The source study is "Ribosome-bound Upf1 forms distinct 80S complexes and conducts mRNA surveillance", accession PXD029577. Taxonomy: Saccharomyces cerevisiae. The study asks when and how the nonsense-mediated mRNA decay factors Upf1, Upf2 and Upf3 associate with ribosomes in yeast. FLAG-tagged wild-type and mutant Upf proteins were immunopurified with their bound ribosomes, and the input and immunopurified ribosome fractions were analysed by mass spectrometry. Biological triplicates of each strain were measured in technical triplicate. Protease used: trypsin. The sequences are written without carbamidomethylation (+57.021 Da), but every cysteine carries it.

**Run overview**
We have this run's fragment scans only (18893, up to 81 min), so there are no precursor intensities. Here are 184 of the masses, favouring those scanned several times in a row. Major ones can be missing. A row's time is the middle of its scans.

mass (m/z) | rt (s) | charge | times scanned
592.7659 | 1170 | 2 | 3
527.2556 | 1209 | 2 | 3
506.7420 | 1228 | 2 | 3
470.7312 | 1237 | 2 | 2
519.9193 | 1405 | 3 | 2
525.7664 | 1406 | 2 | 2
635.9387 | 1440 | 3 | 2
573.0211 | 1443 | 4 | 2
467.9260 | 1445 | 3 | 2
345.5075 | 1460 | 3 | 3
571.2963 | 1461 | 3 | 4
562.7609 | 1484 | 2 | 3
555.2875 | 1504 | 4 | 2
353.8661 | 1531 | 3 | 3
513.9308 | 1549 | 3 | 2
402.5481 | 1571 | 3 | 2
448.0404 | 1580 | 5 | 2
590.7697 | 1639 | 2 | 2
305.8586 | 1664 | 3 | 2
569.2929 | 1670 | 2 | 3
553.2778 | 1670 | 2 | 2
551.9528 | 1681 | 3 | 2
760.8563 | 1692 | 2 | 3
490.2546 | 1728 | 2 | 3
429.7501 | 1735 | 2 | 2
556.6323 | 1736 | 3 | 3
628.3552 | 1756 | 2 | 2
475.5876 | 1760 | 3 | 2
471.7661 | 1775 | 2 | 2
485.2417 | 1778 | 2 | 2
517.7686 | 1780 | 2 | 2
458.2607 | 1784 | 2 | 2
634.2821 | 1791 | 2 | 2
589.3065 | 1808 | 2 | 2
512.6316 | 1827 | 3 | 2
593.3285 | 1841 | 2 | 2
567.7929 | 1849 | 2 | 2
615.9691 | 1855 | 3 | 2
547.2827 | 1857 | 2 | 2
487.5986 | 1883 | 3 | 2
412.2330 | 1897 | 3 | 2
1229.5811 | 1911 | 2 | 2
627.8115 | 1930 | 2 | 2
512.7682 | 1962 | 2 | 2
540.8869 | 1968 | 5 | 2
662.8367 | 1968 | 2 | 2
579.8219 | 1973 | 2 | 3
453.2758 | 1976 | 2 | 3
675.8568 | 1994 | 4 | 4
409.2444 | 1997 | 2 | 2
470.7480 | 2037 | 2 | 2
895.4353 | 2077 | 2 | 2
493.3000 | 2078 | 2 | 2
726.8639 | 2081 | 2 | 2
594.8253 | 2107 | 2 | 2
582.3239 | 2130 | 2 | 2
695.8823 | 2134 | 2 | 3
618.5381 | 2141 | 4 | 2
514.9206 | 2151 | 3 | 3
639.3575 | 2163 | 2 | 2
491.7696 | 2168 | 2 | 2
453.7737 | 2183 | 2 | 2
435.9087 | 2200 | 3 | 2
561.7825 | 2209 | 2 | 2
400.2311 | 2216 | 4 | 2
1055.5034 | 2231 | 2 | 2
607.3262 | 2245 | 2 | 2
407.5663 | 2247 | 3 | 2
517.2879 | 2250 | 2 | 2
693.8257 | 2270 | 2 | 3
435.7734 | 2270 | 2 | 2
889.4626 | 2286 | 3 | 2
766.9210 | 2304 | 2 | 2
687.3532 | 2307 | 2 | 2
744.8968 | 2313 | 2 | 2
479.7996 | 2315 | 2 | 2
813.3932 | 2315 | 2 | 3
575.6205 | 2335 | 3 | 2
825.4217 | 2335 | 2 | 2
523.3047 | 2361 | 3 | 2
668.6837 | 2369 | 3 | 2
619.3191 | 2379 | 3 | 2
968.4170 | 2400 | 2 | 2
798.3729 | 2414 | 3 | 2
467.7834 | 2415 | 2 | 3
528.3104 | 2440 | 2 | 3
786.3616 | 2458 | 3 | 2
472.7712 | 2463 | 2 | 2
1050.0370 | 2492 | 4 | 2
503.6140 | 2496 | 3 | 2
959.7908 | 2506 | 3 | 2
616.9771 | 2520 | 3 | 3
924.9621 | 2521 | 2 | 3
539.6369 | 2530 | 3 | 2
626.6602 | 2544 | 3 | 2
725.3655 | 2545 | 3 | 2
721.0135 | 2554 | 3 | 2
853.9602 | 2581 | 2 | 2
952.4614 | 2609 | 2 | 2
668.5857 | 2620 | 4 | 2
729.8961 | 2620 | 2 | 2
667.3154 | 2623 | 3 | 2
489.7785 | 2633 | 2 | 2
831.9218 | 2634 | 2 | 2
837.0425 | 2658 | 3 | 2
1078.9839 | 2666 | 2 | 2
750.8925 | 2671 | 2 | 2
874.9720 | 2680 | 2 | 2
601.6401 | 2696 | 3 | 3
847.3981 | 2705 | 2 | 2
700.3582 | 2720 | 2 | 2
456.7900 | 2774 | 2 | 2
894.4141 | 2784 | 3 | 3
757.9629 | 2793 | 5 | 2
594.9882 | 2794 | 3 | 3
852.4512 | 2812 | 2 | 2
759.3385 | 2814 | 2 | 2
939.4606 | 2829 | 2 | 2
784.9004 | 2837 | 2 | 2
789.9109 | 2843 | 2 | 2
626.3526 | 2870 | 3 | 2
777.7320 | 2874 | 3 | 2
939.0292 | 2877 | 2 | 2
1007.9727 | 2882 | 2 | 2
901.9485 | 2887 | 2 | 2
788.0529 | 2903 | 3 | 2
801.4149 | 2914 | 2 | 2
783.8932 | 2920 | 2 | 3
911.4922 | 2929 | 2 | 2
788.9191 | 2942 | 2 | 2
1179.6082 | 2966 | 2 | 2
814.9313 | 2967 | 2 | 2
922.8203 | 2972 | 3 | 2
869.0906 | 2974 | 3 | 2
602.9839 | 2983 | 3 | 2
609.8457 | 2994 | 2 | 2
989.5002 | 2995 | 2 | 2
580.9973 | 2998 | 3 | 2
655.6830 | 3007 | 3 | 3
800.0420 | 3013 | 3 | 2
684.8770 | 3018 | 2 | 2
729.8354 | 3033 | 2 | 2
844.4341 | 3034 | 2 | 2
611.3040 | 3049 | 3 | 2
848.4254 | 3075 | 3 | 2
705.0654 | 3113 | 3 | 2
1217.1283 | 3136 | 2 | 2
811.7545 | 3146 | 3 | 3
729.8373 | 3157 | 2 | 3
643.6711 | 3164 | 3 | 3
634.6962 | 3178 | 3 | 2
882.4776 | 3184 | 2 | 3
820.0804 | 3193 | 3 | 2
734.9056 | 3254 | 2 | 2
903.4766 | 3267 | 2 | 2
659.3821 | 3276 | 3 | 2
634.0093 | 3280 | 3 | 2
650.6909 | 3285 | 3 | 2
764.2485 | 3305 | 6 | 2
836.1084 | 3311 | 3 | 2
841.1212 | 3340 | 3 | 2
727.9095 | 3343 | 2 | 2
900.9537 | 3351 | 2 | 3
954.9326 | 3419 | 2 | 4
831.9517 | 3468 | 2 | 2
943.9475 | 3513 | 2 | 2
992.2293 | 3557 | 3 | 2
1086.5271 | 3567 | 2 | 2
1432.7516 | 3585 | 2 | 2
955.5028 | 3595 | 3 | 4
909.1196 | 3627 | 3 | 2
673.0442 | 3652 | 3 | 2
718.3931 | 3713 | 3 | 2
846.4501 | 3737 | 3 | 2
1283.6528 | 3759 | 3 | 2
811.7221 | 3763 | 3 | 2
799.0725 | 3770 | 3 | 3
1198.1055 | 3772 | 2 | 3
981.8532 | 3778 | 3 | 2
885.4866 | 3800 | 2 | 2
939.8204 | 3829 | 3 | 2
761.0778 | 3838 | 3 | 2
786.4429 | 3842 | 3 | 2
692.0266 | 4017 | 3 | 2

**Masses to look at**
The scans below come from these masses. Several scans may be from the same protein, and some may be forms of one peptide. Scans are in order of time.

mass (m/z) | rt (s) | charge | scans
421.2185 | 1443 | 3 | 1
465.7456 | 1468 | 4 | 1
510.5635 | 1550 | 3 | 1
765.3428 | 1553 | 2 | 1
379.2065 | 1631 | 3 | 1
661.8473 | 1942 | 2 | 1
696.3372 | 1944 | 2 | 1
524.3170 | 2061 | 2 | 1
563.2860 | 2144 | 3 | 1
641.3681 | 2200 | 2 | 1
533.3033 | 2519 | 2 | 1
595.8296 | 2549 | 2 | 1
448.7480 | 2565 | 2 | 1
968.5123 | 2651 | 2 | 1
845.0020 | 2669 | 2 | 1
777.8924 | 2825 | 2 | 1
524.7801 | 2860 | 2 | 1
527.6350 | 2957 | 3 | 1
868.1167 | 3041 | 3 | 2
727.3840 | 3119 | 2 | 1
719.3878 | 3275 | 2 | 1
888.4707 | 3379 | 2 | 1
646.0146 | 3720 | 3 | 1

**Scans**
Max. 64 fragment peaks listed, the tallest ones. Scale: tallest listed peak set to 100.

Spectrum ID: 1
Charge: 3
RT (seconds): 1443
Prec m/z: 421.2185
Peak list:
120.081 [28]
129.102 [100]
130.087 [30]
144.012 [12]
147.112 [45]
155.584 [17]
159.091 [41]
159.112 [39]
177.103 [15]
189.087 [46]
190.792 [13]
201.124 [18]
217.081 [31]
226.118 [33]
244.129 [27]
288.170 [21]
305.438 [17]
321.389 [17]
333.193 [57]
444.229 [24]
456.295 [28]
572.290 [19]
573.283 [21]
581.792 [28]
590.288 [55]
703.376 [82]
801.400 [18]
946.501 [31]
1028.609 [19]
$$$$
Ions assigned: 147.112 is y1 +K, 333.193 is y2 +W, 590.288 is y4 +EQ, 703.376 is y5 +I, 946.501 is y7 +DK, 581.792 is y9^2 +SE, 801.400 is b7, 129.102 is y1-H2O, 130.087 is y1-NH3, 444.229 is y3-NH3, 573.283 is y9-NH3^2, 159.112 is a2, 189.087 is internal-SE-CO, 217.081 is internal-SE, 244.129 is internal-DK, 159.091 is W immonium
Candidate sequences:
- VSEDKIEQWK (confidence 99%)

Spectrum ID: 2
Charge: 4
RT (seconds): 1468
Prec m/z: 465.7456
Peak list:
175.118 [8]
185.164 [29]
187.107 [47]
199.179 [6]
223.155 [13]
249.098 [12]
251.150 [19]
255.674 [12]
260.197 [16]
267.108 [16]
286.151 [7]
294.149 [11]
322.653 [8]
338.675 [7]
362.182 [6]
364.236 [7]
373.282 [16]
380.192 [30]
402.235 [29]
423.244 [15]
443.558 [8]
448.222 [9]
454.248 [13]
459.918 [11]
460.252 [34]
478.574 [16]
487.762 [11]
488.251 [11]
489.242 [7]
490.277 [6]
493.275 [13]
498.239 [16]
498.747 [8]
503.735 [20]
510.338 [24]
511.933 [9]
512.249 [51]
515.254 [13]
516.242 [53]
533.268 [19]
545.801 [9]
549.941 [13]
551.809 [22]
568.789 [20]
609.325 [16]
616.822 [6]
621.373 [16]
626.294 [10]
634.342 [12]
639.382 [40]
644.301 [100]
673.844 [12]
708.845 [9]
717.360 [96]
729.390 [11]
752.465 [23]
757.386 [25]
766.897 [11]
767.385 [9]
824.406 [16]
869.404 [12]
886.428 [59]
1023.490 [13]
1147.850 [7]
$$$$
Ions assigned: 175.118 is y1 +R, 490.277 is y4 +PAF, 423.244 is y7^2 +AQR, 487.762 is y8^2 +E, 551.809 is y9^2 +K, 609.325 is y10^2 +D, 673.844 is y11^2 +E, 717.360 is y12^2 +S, 478.574 is y12^3, 766.897 is y13^2 +V, 824.406 is y14^2 +D, 549.941 is y14^3, 708.845 is y12-NH3^2, 185.164 is a2
Candidate sequences:
- VIDVSEDKEAQRPAFR (confidence 99%)

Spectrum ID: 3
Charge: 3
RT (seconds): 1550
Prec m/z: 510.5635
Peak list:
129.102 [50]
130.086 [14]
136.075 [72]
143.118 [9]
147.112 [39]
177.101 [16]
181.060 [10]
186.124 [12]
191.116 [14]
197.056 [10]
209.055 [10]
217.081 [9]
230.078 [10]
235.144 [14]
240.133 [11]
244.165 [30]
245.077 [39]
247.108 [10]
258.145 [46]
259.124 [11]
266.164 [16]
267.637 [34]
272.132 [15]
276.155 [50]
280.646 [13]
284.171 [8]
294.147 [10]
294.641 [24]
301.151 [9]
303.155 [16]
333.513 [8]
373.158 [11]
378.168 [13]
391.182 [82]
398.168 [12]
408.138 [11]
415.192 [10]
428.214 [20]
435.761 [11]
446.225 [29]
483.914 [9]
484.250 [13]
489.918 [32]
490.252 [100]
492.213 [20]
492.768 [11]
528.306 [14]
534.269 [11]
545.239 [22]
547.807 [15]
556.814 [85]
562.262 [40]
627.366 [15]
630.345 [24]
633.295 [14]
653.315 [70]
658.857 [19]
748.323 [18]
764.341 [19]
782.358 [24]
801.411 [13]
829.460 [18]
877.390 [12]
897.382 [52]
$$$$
Ions assigned: 147.112 is y1 +K, 276.155 is y2 +E, 391.182 is y3 +D, 490.252 is y4 +V, 653.315 is y5 +Y, 782.358 is y6 +E, 897.382 is y7 +D, 186.124 is b2 +GK, 301.151 is b3 +D, 415.192 is b4 +N, 562.262 is b5 +F, 633.295 is b6 +A, 748.323 is b7 +D, 129.102 is y1-H2O, 130.086 is y1-NH3, 258.145 is y2-H2O, 764.341 is y6-H2O, 398.168 is b4-NH3, 545.239 is b5-NH3, 534.269 is a5, 217.081 is internal-DE-CO, 230.078 is internal-DN, 245.077 is internal-DE, 378.168 is internal-YVD, 408.138 is internal-DEY, 136.075 is Y immonium
Candidate sequences:
- GKDNFADEYVDEK (confidence 99%)

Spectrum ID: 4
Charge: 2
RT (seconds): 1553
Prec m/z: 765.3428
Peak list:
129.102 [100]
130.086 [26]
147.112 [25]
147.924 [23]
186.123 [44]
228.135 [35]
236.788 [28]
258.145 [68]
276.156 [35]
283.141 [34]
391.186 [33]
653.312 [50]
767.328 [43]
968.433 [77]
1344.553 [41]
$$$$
Same neutral mass as scan 3, at another charge and at about the same time. Recurring here: scan 3's b2, y1, y2, y3 and y5.
Ions assigned: 147.112 is y1 +K, 276.156 is y2 +E, 391.186 is y3 +D, 653.312 is y5 +YV, 968.433 is y8 +ADE, 1344.553 is y11 +DNF, 186.123 is b2 +GK, 129.102 is y1-H2O, 130.086 is y1-NH3, 258.145 is y2-H2O, 283.141 is b3-H2O
Candidate sequences:
- GKDNFADEYVDEK (confidence 99%)

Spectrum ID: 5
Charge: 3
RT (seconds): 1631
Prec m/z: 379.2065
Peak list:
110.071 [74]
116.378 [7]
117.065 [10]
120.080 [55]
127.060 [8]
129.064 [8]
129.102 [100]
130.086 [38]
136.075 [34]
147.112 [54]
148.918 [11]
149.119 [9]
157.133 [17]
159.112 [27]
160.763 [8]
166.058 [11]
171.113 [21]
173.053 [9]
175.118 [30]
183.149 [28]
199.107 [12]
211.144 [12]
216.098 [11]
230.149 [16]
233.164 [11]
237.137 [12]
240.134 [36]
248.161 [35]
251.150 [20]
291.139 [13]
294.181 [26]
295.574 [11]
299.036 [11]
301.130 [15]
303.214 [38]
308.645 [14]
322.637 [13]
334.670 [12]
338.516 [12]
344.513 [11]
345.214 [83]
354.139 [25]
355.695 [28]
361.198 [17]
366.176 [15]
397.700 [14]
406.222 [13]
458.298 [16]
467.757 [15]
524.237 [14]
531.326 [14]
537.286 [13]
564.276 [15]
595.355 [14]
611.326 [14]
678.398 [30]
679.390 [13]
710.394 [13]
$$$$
Ions assigned: 147.112 is y1 +K, 248.161 is y2 +T, 345.214 is y3 +P, 458.298 is y4 +L, 595.355 is y5 +H, 355.695 is y6^2 +D, 406.222 is y7^2 +T, 129.102 is y1-H2O, 130.086 is y1-NH3, 230.149 is y2-H2O, 397.700 is y7-NH3^2, 524.237 is b5-NH3, 354.139 is internal-TDH, 366.176 is internal-DHL, 564.276 is internal-PITDH, 110.071 is H immonium
Candidate sequences:
- NPITDHLPTK (confidence 99%)

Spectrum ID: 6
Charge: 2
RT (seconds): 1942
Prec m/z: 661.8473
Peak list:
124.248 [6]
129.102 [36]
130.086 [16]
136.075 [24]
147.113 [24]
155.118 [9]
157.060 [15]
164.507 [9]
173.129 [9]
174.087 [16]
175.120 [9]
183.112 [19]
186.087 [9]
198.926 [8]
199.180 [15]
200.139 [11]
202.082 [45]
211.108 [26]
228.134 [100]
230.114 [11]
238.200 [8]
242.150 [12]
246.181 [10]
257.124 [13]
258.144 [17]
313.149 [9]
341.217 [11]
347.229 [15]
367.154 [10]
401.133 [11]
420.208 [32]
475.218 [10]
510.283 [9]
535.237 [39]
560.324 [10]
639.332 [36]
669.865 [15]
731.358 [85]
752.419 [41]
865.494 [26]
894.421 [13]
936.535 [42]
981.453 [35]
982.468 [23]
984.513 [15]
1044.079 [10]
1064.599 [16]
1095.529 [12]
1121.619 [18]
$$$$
Ions assigned: 147.113 is y1 +K, 246.181 is y2 +V, 347.229 is y3 +T, 639.332 is y5 +YE, 752.419 is y6 +L, 865.494 is y7 +I, 936.535 is y8 +A, 1064.599 is y9 +Q, 1121.619 is y10 +G, 202.082 is b2 +NS, 129.102 is y1-H2O, 130.086 is y1-NH3, 174.087 is a2, 257.124 is internal-GQA, 136.075 is Y immonium
Candidate sequences:
- NSGQAILYETVK (confidence 90%)

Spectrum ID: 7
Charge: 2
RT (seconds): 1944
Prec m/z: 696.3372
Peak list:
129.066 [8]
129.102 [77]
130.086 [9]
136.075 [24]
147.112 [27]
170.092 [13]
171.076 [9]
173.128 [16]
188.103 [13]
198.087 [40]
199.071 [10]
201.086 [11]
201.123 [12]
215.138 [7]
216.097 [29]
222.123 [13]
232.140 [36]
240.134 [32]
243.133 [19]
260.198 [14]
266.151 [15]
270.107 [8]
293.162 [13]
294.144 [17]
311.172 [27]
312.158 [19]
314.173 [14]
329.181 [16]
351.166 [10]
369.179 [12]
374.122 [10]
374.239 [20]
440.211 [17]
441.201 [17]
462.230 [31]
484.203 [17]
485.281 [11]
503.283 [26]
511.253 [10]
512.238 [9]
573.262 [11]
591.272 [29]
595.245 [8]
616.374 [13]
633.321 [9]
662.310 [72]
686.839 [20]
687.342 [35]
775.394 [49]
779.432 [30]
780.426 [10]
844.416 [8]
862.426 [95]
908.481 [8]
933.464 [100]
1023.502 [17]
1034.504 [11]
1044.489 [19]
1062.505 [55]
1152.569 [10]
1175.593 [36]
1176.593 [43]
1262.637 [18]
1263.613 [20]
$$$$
Ions assigned: 147.112 is y1 +K, 260.198 is y2 +L, 374.239 is y3 +N, 503.283 is y4 +E, 616.374 is y5 +I, 779.432 is y6 +Y, 908.481 is y7 +E, 1023.502 is y8 +D, 240.134 is b2 +(pyro)-QK, 369.179 is b3 +E, 484.203 is b4 +D, 129.102 is y1-H2O, 130.086 is y1-NH3, 485.281 is y4-H2O, 1262.637 is y10-H2O, 1263.613 is y10-NH3, 222.123 is b2-H2O, 351.166 is b3-H2O, 595.245 is b5-H2O, 687.342 is p-H2O^2, 374.122 is internal-EDE, 136.075 is Y immonium
Candidate sequences:
- (pyro)-QKEDEYIENLK (confidence 99%)

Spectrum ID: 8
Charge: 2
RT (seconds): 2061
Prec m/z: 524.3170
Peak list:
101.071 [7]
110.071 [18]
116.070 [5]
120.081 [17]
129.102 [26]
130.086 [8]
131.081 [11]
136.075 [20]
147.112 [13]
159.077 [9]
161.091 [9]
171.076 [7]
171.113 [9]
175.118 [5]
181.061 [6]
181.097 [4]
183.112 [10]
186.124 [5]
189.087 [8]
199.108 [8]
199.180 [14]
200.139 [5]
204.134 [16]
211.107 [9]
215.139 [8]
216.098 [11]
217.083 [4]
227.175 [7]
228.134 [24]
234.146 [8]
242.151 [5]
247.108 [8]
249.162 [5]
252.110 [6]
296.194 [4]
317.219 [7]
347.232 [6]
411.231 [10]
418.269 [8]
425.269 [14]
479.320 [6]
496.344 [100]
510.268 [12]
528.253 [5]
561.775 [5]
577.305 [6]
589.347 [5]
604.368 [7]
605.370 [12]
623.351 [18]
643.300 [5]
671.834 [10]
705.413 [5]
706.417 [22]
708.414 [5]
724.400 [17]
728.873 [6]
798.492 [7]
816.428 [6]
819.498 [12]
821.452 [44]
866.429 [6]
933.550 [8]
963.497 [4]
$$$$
Ions assigned: 175.118 is y1 +R, 510.268 is y4 +TYA, 623.351 is y5 +I, 724.400 is y6 +T, 821.452 is y7 +P, 411.231 is y7^2, 227.175 is b2 +IL, 425.269 is b4 +PT, 199.180 is a2, 136.075 is Y immonium
Candidate sequences:
- ILPTITYAR (confidence 90%)

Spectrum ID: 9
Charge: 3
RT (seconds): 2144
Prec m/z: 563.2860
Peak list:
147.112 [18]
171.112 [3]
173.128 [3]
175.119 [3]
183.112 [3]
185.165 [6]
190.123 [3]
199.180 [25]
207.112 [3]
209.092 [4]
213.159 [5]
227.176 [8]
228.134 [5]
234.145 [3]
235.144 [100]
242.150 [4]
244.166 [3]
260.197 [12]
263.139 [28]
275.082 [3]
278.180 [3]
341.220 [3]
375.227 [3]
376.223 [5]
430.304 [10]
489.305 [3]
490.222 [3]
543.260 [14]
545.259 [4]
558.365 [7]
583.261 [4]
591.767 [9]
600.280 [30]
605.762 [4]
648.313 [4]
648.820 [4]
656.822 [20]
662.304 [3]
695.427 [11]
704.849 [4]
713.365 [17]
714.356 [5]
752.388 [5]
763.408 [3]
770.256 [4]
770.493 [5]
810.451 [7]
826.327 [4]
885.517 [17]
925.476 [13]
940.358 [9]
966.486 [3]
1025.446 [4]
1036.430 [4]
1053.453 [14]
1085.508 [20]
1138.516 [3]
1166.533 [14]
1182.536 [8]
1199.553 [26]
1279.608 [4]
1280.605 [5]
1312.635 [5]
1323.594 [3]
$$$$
Ions assigned: 147.112 is y1 +K, 260.197 is y2 +L, 430.304 is y4 +GL, 558.365 is y5 +Q, 695.427 is y6 +H, 810.451 is y7 +D, 925.476 is y8 +D, 1085.508 is y9 +C, 543.260 is y9^2, 1199.553 is y10 +N, 600.280 is y10^2, 1312.635 is y11 +L, 656.822 is y11^2, 713.365 is y12^2 +L, 263.139 is b2 +YV, 376.223 is b3 +L, 489.305 is b4 +L, 1182.536 is y10-NH3, 591.767 is y10-NH3^2, 648.313 is y11-NH3^2, 704.849 is y12-NH3^2, 235.144 is a2, 171.112 is internal-GL, 185.165 is internal-VL-CO, 199.180 is internal-LL-CO, 213.159 is internal-VL, 227.176 is internal-LL, 228.134 is internal-LN, 275.082 is internal-NC, 341.220 is internal-LLN, 648.820 is y11-NH3^2 M+1
Candidate sequences:
- YVLLNCDDHQGLLK (confidence 99%)

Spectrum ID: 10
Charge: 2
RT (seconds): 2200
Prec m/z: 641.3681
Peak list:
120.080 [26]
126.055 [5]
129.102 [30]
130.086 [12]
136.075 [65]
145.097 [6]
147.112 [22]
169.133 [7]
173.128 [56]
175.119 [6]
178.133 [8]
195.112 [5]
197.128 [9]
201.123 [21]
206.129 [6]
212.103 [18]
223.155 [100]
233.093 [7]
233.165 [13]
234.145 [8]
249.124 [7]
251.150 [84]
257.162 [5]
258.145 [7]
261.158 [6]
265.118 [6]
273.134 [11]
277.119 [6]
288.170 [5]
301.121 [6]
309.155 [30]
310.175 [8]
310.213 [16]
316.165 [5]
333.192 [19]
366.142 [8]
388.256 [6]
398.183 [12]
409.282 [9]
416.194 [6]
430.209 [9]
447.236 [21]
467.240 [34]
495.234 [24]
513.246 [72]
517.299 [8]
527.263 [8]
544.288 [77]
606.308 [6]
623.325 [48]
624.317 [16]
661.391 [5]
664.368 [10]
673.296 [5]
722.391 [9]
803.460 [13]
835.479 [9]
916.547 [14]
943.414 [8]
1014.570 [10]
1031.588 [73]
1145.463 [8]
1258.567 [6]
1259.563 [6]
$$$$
Ions assigned: 147.112 is y1 +K, 261.158 is y2 +N, 623.325 is y5 +FNT, 722.391 is y6 +V, 835.479 is y7 +L, 1031.588 is y9 +PV, 251.150 is b2 +HL, 129.102 is y1-H2O, 130.086 is y1-NH3, 916.547 is y8-H2O, 1014.570 is y9-NH3, 223.155 is a2, 310.213 is internal-LPV, 409.282 is internal-PVLV, 120.080 is F immonium
Candidate sequences:
- HLPVLVFNTNK (confidence 99%)

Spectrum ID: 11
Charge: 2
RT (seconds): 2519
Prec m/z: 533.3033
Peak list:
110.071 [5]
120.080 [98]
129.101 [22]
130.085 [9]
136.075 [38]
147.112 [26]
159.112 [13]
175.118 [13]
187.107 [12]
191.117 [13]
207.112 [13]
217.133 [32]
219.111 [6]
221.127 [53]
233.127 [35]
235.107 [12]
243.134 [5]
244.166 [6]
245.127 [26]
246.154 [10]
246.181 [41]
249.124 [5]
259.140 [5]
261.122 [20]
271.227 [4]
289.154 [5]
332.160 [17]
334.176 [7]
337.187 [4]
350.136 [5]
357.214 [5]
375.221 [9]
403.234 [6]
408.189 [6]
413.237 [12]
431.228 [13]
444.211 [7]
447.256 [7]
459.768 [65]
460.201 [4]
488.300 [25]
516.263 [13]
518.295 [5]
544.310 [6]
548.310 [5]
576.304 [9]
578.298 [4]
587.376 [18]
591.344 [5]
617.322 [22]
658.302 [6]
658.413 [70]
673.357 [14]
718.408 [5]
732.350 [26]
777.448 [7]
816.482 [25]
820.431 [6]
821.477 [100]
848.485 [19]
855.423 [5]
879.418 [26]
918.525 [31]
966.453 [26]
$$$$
Ions assigned: 147.112 is y1 +K, 246.181 is y2 +V, 375.221 is y3 +E, 488.300 is y4 +L, 587.376 is y5 +V, 658.413 is y6 +A, 821.477 is y7 +Y, 918.525 is y8 +P, 459.768 is y8^2, 245.127 is b2 +FP, 408.189 is b3 +Y, 578.298 is b5 +AV, 820.431 is b7 +LE, 129.101 is y1-H2O, 130.085 is y1-NH3, 357.214 is y3-H2O, 673.357 is b6-H2O, 217.133 is a2, 207.112 is internal-YA-CO, 233.127 is internal-PY-CO, 235.107 is internal-YA, 243.134 is internal-LE, 261.122 is internal-PY, 332.160 is internal-PYA, 334.176 is internal-YAV, 413.237 is internal-AVLE, 431.228 is internal-PYAV, 447.256 is internal-YAVL, 544.310 is internal-PYAVL, 120.080 is F immonium, 136.075 is Y immonium
Candidate sequences:
- FPYAVLEVK (confidence 99%)

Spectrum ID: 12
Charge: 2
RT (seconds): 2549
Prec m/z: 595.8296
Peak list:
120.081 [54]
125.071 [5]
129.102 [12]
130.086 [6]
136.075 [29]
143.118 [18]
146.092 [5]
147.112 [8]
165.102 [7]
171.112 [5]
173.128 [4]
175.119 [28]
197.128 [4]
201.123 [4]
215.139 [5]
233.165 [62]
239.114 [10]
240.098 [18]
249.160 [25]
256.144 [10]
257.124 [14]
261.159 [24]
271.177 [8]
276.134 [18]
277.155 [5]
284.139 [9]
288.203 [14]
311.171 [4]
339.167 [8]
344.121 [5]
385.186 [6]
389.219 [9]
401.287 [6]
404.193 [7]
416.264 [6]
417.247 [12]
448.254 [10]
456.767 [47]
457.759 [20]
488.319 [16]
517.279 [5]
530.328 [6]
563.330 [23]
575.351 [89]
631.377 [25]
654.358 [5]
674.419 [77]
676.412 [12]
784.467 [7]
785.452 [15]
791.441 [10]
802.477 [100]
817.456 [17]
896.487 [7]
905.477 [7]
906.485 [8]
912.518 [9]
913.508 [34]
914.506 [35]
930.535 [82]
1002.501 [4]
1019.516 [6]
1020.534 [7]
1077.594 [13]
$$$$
Ions assigned: 147.112 is y1 +K, 261.159 is y2 +N, 417.247 is y4 +GV, 530.328 is y5 +L, 631.377 is y6 +T, 817.456 is y7 +W, 914.506 is y8 +P, 457.759 is y8^2, 277.155 is b2 +IY, 129.102 is y1-H2O, 130.086 is y1-NH3, 896.487 is y8-H2O, 249.160 is a2, 136.075 is Y immonium
Candidate sequences:
- IYPWTLGVNK (confidence 99%)

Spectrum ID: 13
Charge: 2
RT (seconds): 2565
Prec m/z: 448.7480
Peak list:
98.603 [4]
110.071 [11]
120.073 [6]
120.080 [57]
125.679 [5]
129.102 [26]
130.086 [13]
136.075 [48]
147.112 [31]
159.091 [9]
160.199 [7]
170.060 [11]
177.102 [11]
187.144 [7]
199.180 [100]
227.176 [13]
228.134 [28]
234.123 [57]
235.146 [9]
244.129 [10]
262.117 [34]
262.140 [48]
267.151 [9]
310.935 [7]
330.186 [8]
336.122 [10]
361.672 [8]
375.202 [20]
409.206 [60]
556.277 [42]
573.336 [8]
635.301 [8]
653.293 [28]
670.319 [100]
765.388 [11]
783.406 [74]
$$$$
Ions assigned: 147.112 is y1 +K, 262.140 is y2 +D, 409.206 is y3 +F, 556.277 is y4 +F, 670.319 is y5 +N, 783.406 is y6 +L, 227.176 is b2 +IL, 129.102 is y1-H2O, 130.086 is y1-NH3, 244.129 is y2-H2O, 653.293 is y5-NH3, 765.388 is y6-H2O, 199.180 is a2, 228.134 is internal-LN, 234.123 is internal-NF-CO, 262.117 is internal-NF, 375.202 is internal-LNF, 120.080 is F immonium
Candidate sequences:
- ILNFFDK (confidence 99%)

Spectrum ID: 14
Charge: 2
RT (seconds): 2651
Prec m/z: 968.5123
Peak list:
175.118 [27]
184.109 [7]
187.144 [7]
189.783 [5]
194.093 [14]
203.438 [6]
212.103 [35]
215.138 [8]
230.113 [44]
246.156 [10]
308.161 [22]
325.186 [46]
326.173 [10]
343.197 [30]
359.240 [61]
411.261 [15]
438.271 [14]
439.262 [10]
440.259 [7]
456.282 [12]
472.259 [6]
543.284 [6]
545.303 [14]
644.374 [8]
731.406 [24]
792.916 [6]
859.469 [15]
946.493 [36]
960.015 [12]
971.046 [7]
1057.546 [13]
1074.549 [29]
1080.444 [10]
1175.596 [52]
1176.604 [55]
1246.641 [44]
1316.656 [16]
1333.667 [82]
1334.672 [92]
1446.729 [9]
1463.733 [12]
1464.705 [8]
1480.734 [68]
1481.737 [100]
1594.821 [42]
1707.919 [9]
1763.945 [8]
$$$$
Ions assigned: 175.118 is y1 +R, 246.156 is y2 +A, 359.240 is y3 +L, 545.303 is y5 +AD, 644.374 is y6 +V, 731.406 is y7 +S, 859.469 is y8 +Q, 946.493 is y9 +S, 1074.549 is y10 +Q, 1175.596 is y11 +T, 1246.641 is y12 +A, 1333.667 is y13 +S, 1480.734 is y14 +F, 230.113 is b2 +QT, 343.197 is b3 +L, 456.282 is b4 +L, 1316.656 is y13-NH3, 1463.733 is y14-NH3, 212.103 is b2-H2O, 325.186 is b3-H2O, 326.173 is b3-NH3, 438.271 is b4-H2O, 439.262 is b4-NH3, 187.144 is internal-TL-CO, 215.138 is internal-TL, 1176.604 is y11 M+1, 1334.672 is y13 M+1, 1481.737 is y14 M+1
Candidate sequences:
- QTLLFSATQSQSVADLAR (confidence 99%)

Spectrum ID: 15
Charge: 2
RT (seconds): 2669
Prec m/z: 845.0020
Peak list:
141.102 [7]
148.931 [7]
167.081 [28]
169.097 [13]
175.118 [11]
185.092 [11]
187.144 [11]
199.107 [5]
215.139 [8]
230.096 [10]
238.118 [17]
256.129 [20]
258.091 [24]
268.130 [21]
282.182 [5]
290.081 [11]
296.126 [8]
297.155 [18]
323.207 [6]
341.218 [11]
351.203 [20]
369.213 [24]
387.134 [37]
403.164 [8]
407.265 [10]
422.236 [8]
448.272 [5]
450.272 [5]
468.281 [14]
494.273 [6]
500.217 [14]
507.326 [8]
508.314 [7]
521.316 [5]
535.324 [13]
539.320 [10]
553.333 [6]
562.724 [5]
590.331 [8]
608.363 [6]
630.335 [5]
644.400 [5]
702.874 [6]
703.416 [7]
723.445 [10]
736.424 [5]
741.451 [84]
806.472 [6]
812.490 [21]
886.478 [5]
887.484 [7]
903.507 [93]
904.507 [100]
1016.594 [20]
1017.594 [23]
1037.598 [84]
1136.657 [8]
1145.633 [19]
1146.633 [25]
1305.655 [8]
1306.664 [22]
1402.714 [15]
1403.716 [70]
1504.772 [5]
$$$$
Ions assigned: 448.272 is y4, 644.400 is y6 +PV, 741.451 is y7 +P, 812.490 is y8 +A, 1037.598 is y10 +PQ, 1136.657 is y11 +V, 282.182 is b3 +ALP, 553.333 is b6 +ASL, 723.445 is y7-H2O, 422.236 is b5-H2O, 535.324 is b6-H2O, 238.118 is internal-PAS-H2O, 256.129 is internal-PAS, 297.155 is internal-PQA, 369.213 is internal-LPAS, 407.265 is internal-PPVL, 468.281 is internal-PASLV, 508.314 is internal-PPVLT, 590.331 is internal-PQAPPV
Candidate sequences:
- ALPASLVPQAPPVLTSK (confidence 90%)

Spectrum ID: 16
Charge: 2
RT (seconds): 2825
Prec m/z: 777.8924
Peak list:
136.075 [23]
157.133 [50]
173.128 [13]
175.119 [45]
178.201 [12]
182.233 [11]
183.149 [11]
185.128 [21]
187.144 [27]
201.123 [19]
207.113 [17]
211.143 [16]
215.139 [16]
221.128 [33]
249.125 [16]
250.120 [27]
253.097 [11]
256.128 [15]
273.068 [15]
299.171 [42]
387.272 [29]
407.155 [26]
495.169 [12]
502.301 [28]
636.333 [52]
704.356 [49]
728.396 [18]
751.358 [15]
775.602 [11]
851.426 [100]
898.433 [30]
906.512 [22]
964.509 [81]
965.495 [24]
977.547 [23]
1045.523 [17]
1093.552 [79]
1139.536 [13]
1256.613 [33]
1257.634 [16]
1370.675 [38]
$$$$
Ions assigned: 175.119 is y1 +R, 387.272 is y3 +IV, 502.301 is y4 +D, 964.509 is y8, 1093.552 is y9 +E, 1256.613 is y10 +Y, 1370.675 is y11 +N, 185.128 is b2 +AI, 299.171 is b3 +N, 704.356 is b6 +YEL, 851.426 is b7 +F, 157.133 is a2, 407.155 is internal-NYE, 136.075 is Y immonium
Candidate sequences:
- AINYELFSDDIVR (confidence 99%)

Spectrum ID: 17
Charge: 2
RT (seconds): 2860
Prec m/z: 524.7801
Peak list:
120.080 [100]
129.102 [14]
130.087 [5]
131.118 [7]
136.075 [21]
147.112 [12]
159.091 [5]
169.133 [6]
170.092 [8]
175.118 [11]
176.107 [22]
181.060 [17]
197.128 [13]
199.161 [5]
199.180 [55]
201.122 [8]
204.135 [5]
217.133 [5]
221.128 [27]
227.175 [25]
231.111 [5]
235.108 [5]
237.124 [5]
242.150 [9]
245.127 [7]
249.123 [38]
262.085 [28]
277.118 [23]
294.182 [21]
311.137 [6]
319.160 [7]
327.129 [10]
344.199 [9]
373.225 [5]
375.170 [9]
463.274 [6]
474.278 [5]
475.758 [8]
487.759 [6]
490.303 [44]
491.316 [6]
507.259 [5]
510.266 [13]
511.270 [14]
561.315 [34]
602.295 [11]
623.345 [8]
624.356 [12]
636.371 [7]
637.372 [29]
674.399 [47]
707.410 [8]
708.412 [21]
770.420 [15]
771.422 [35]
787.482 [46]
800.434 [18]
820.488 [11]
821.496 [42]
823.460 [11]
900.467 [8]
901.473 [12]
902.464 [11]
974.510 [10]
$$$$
Ions assigned: 147.112 is y1 +K, 294.182 is y2 +F, 490.303 is y4 +PV, 637.372 is y5 +F, 800.434 is y6 +Y, 901.473 is y7 +T, 249.123 is b2 +FT, 129.102 is y1-H2O, 130.087 is y1-NH3, 231.111 is b2-H2O, 221.128 is a2, 344.199 is internal-FPV, 507.259 is internal-YFPV, 120.080 is F immonium, 136.075 is Y immonium
Candidate sequences:
- FTYFPVFK (confidence 95%)

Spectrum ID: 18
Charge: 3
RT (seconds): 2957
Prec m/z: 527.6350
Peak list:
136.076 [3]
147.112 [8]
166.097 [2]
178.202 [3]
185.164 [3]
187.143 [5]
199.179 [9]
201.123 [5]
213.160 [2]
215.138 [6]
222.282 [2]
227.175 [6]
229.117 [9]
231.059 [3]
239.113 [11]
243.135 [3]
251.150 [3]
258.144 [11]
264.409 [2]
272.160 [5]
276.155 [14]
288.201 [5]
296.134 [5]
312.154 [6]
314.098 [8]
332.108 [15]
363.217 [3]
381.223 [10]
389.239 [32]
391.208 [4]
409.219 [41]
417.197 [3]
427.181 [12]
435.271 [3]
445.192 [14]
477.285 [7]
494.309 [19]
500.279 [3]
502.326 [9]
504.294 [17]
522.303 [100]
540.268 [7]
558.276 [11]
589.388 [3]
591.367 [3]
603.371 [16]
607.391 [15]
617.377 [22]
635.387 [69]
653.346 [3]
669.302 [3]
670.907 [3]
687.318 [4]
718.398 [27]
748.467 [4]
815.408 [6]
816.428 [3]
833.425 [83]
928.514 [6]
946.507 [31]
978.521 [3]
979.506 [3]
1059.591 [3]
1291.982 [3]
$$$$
Ions assigned: 147.112 is y1 +K, 276.155 is y2 +E, 389.239 is y3 +L, 502.326 is y4 +I, 603.371 is y5 +T, 718.398 is y6 +D, 833.425 is y7 +D, 946.507 is y8 +L, 1059.591 is y9 +L, 239.113 is b2 +HT, 296.134 is b3 +G, 409.219 is b4 +L, 522.303 is b5 +L, 635.387 is b6 +L, 748.467 is b7 +L, 978.521 is b9 +DD, 258.144 is y2-H2O, 815.408 is y7-H2O, 391.208 is b4-H2O, 504.294 is b5-H2O, 617.377 is b6-H2O, 381.223 is a4, 494.309 is a5, 607.391 is a6, 187.143 is internal-TI-CO, 199.179 is internal-LL-CO, 201.123 is internal-LD-CO, 215.138 is internal-TI, 227.175 is internal-LL, 229.117 is internal-LD, 231.059 is internal-DD, 243.135 is internal-LE, 272.160 is internal-TGL, 314.098 is internal-DDT-H2O, 332.108 is internal-DDT, 445.192 is internal-LDDT
Candidate sequences:
- HTGLLLLDDTILEK (confidence 99%)

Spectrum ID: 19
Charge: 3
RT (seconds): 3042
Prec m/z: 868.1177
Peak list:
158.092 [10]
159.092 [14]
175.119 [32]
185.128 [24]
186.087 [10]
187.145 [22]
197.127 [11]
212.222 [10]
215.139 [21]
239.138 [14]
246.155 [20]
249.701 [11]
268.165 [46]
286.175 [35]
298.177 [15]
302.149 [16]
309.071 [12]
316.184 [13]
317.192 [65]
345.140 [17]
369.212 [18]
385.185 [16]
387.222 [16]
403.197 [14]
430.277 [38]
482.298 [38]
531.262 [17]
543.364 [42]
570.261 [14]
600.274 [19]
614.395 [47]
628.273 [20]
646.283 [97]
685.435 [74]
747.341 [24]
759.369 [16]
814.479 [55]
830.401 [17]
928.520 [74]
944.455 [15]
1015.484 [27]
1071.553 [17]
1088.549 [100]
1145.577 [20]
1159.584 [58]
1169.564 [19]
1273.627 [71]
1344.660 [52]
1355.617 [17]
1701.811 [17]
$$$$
Ions assigned: 175.119 is y1 +R, 246.155 is y2 +A, 317.192 is y3 +A, 430.277 is y4 +I, 543.364 is y5 +L, 614.395 is y6 +A, 685.435 is y7 +A, 814.479 is y8 +E, 928.520 is y9 +N, 1088.549 is y10 +C, 1159.584 is y11 +A, 1273.627 is y12 +N, 1344.660 is y13 +A, 185.128 is b2 +LA, 286.175 is b3 +T, 1145.577 is b12, 158.092 is y1-NH3, 268.165 is b3-H2O, 482.298 is b5-H2O, 186.087 is internal-AN, 187.145 is internal-TL-CO, 197.127 is internal-TL-H2O, 215.139 is internal-TL, 298.177 is internal-TLT-H2O, 302.149 is internal-PGF, 316.184 is internal-TLT, 345.140 is internal-TGAD, 369.212 is internal-LTPG, 387.222 is internal-ATLT, 403.197 is internal-TPGF
Candidate sequences:
- LATLTPGFTGADIANACNEAALIAAR (confidence 98%)

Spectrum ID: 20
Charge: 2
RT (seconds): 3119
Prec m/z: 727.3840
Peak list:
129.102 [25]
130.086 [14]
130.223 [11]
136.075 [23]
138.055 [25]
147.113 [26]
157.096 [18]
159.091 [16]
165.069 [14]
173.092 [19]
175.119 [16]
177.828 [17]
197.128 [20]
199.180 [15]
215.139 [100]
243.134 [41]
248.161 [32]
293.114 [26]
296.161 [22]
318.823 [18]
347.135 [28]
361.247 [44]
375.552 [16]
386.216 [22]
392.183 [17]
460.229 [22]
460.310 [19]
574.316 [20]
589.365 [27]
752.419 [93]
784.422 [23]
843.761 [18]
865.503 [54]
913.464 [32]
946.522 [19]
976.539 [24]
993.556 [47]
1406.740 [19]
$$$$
Ions assigned: 147.113 is y1 +K, 248.161 is y2 +T, 361.247 is y3 +L, 460.310 is y4 +V, 752.419 is y6 +YE, 865.503 is y7 +I, 993.556 is y8 +Q, 243.134 is b2 +EL, 129.102 is y1-H2O, 130.086 is y1-NH3, 976.539 is y8-NH3, 296.161 is b3-H2O, 215.139 is a2, 293.114 is internal-YE, 347.135 is internal-AM(ox)Q, 392.183 is internal-YEV, 136.075 is Y immonium
Candidate sequences:
- ELAM(ox)QIYEVLTK (confidence 99%)

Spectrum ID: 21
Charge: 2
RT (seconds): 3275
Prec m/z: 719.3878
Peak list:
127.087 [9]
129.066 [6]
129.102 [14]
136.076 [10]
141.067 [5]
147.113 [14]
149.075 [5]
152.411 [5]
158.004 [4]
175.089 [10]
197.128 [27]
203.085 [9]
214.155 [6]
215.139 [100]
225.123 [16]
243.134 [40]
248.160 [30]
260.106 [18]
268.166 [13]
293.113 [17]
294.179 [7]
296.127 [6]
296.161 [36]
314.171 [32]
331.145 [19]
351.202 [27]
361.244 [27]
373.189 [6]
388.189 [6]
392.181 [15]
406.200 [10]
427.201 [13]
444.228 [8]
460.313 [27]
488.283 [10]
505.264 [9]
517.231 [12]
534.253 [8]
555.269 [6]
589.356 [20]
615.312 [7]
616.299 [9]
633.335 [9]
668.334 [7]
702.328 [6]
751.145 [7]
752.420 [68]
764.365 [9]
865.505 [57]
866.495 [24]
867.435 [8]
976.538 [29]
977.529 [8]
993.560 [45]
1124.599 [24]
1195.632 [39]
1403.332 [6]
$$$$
Compared with scan 20, this peptide measures about 15.99 Da lighter. The peaks in common include scan 20's b2, y1, y2, y3, y4, y6, y7 and y8.
Ions assigned: 147.113 is y1 +K, 248.160 is y2 +T, 361.244 is y3 +L, 460.313 is y4 +V, 589.356 is y5 +E, 752.420 is y6 +Y, 865.505 is y7 +I, 993.560 is y8 +Q, 1124.599 is y9 +M, 1195.632 is y10 +A, 243.134 is b2 +EL, 314.171 is b3 +A, 129.102 is y1-H2O, 976.538 is y8-NH3, 488.283 is y8-H2O^2, 225.123 is b2-H2O, 296.161 is b3-H2O, 427.201 is b4-H2O, 215.139 is a2, 175.089 is internal-AM-CO, 203.085 is internal-AM, 260.106 is internal-MQ, 293.113 is internal-YE, 331.145 is internal-AMQ, 373.189 is internal-MQI, 392.181 is internal-YEV, 444.228 is internal-LAMQ, 505.264 is internal-IYEV, 534.253 is internal-QIYE, 136.076 is Y immonium
Candidate sequences:
- ELAMQIYEVLTK (confidence 99%)

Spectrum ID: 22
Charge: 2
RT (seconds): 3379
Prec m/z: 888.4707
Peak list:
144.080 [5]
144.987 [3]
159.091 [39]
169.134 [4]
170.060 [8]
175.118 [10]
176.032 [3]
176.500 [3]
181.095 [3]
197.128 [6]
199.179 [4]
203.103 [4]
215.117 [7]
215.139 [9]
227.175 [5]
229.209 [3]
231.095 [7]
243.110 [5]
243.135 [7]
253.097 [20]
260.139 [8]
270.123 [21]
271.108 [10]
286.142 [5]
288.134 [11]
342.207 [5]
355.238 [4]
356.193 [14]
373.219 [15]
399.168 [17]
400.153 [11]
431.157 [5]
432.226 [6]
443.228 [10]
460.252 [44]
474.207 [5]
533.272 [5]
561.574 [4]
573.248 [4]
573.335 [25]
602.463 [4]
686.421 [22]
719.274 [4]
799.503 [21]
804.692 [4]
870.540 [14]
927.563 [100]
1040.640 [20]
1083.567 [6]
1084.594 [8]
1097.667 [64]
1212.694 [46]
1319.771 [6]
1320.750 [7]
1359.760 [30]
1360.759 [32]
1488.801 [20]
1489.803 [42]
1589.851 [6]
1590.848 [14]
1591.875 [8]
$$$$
Ions assigned: 175.118 is y1 +R, 373.219 is y3 +PT, 460.252 is y4 +S, 573.335 is y5 +I, 686.421 is y6 +I, 799.503 is y7 +L, 870.540 is y8 +A, 927.563 is y9 +G, 1040.640 is y10 +L, 1097.667 is y11 +G, 1212.694 is y12 +D, 1359.760 is y13 +F, 1488.801 is y14 +E, 1589.851 is y15 +T, 288.134 is b2 +WT, 356.193 is y3-NH3, 443.228 is y4-NH3, 270.123 is b2-H2O, 399.168 is b3-H2O, 260.139 is a2, 199.179 is internal-LI-CO, 227.175 is internal-LI, 159.091 is W immonium, 1360.759 is y13 M+1
Candidate sequences:
- WTEFDGLGALIISPTR (confidence 99%)

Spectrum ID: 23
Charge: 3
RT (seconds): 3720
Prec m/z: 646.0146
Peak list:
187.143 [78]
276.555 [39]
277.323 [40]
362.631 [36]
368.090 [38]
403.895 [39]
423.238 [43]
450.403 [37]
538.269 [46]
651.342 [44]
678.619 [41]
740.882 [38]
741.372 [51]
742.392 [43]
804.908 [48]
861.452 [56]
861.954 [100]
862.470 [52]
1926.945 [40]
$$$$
Ions assigned: 740.882 is y14^2, 862.470 is b8
Candidate sequences:
- QTLLFSATQSQSVADLAR (confidence 60%)

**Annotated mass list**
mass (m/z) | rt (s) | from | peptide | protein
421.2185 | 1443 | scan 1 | VSEDKIEQWK | TYR1
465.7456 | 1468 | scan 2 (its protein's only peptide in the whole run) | VIDVSEDKEAQRPAFR | PTC5 (rests on one peptide)
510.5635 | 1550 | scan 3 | GKDNFADEYVDEK | EMG1
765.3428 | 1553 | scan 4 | GKDNFADEYVDEK | EMG1
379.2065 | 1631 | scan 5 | NPITDHLPTK | EMG1
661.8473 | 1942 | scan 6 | NSGQAILYETVK | APL4
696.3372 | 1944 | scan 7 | (pyro)-QKEDEYIENLK | HCA4 (or a close relative)
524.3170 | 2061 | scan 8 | ILPTITYAR | TCM62
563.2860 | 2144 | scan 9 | YVLLNCDDHQGLLK | EMG1
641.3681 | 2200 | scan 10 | HLPVLVFNTNK | VTC4
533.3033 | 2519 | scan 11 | FPYAVLEVK | VTC4
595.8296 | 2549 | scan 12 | IYPWTLGVNK | TYR1
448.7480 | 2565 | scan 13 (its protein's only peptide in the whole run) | ILNFFDK | NUP53 (rests on one peptide)
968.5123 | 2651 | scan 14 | QTLLFSATQSQSVADLAR | HCA4 (or a close relative)
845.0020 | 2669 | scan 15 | ALPASLVPQAPPVLTSK | EMG1
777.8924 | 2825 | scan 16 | AINYELFSDDIVR | TCM62
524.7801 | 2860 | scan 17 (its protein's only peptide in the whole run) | FTYFPVFK | OAF1 (rests on one peptide)
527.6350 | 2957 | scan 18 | HTGLLLLDDTILEK | TYR1
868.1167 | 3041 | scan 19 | LATLTPGFTGADIANACNEAALIAAR | AFG3
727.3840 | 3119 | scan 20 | ELAM(ox)QIYEVLTK | HCA4 (or a close relative)
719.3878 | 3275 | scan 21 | ELAMQIYEVLTK | HCA4 (or a close relative)
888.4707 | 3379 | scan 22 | WTEFDGLGALIISPTR | HCA4 (or a close relative)
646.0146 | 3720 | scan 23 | QTLLFSATQSQSVADLAR (uncertain) | HCA4 (or a close relative), if the peptide is right

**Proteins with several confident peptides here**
- Scans 1, 12 and 18: 3 peptides of Prephenate dehydrogenase [NADP(+)] (TYR1, P20049). These scans cover residues 2-11, 206-215 and 290-303 of its 452 residues.
- Scans 3, 4, 5, 9 and 15: 4 peptides of Ribosomal RNA small subunit methyltransferase NEP1 (EMG1, Q06287). These scans cover residues 18-34, 65-78, 165-174 and 212-224 of its 252 residues.
- Scans 7, 14, 20, 21 and 22: 4 peptides of ATP-dependent RNA helicase HCA4 (HCA4, P20448). These scans cover residues 17-27, 108-135 and 220-237 of its 770 residues. Each could also come from a close relative. Scan 23 may belong here too.
- Scans 8 and 16: 2 peptides of Mitochondrial chaperone TCM62 (TCM62, P38228). These scans cover residues 197-209 and 272-280 of its 572 residues.
- Scans 10 and 11: 2 peptides of Vacuolar transporter chaperone complex subunit 4 (VTC4, P47075). These scans cover residues 218-228 and 420-428 of its 721 residues.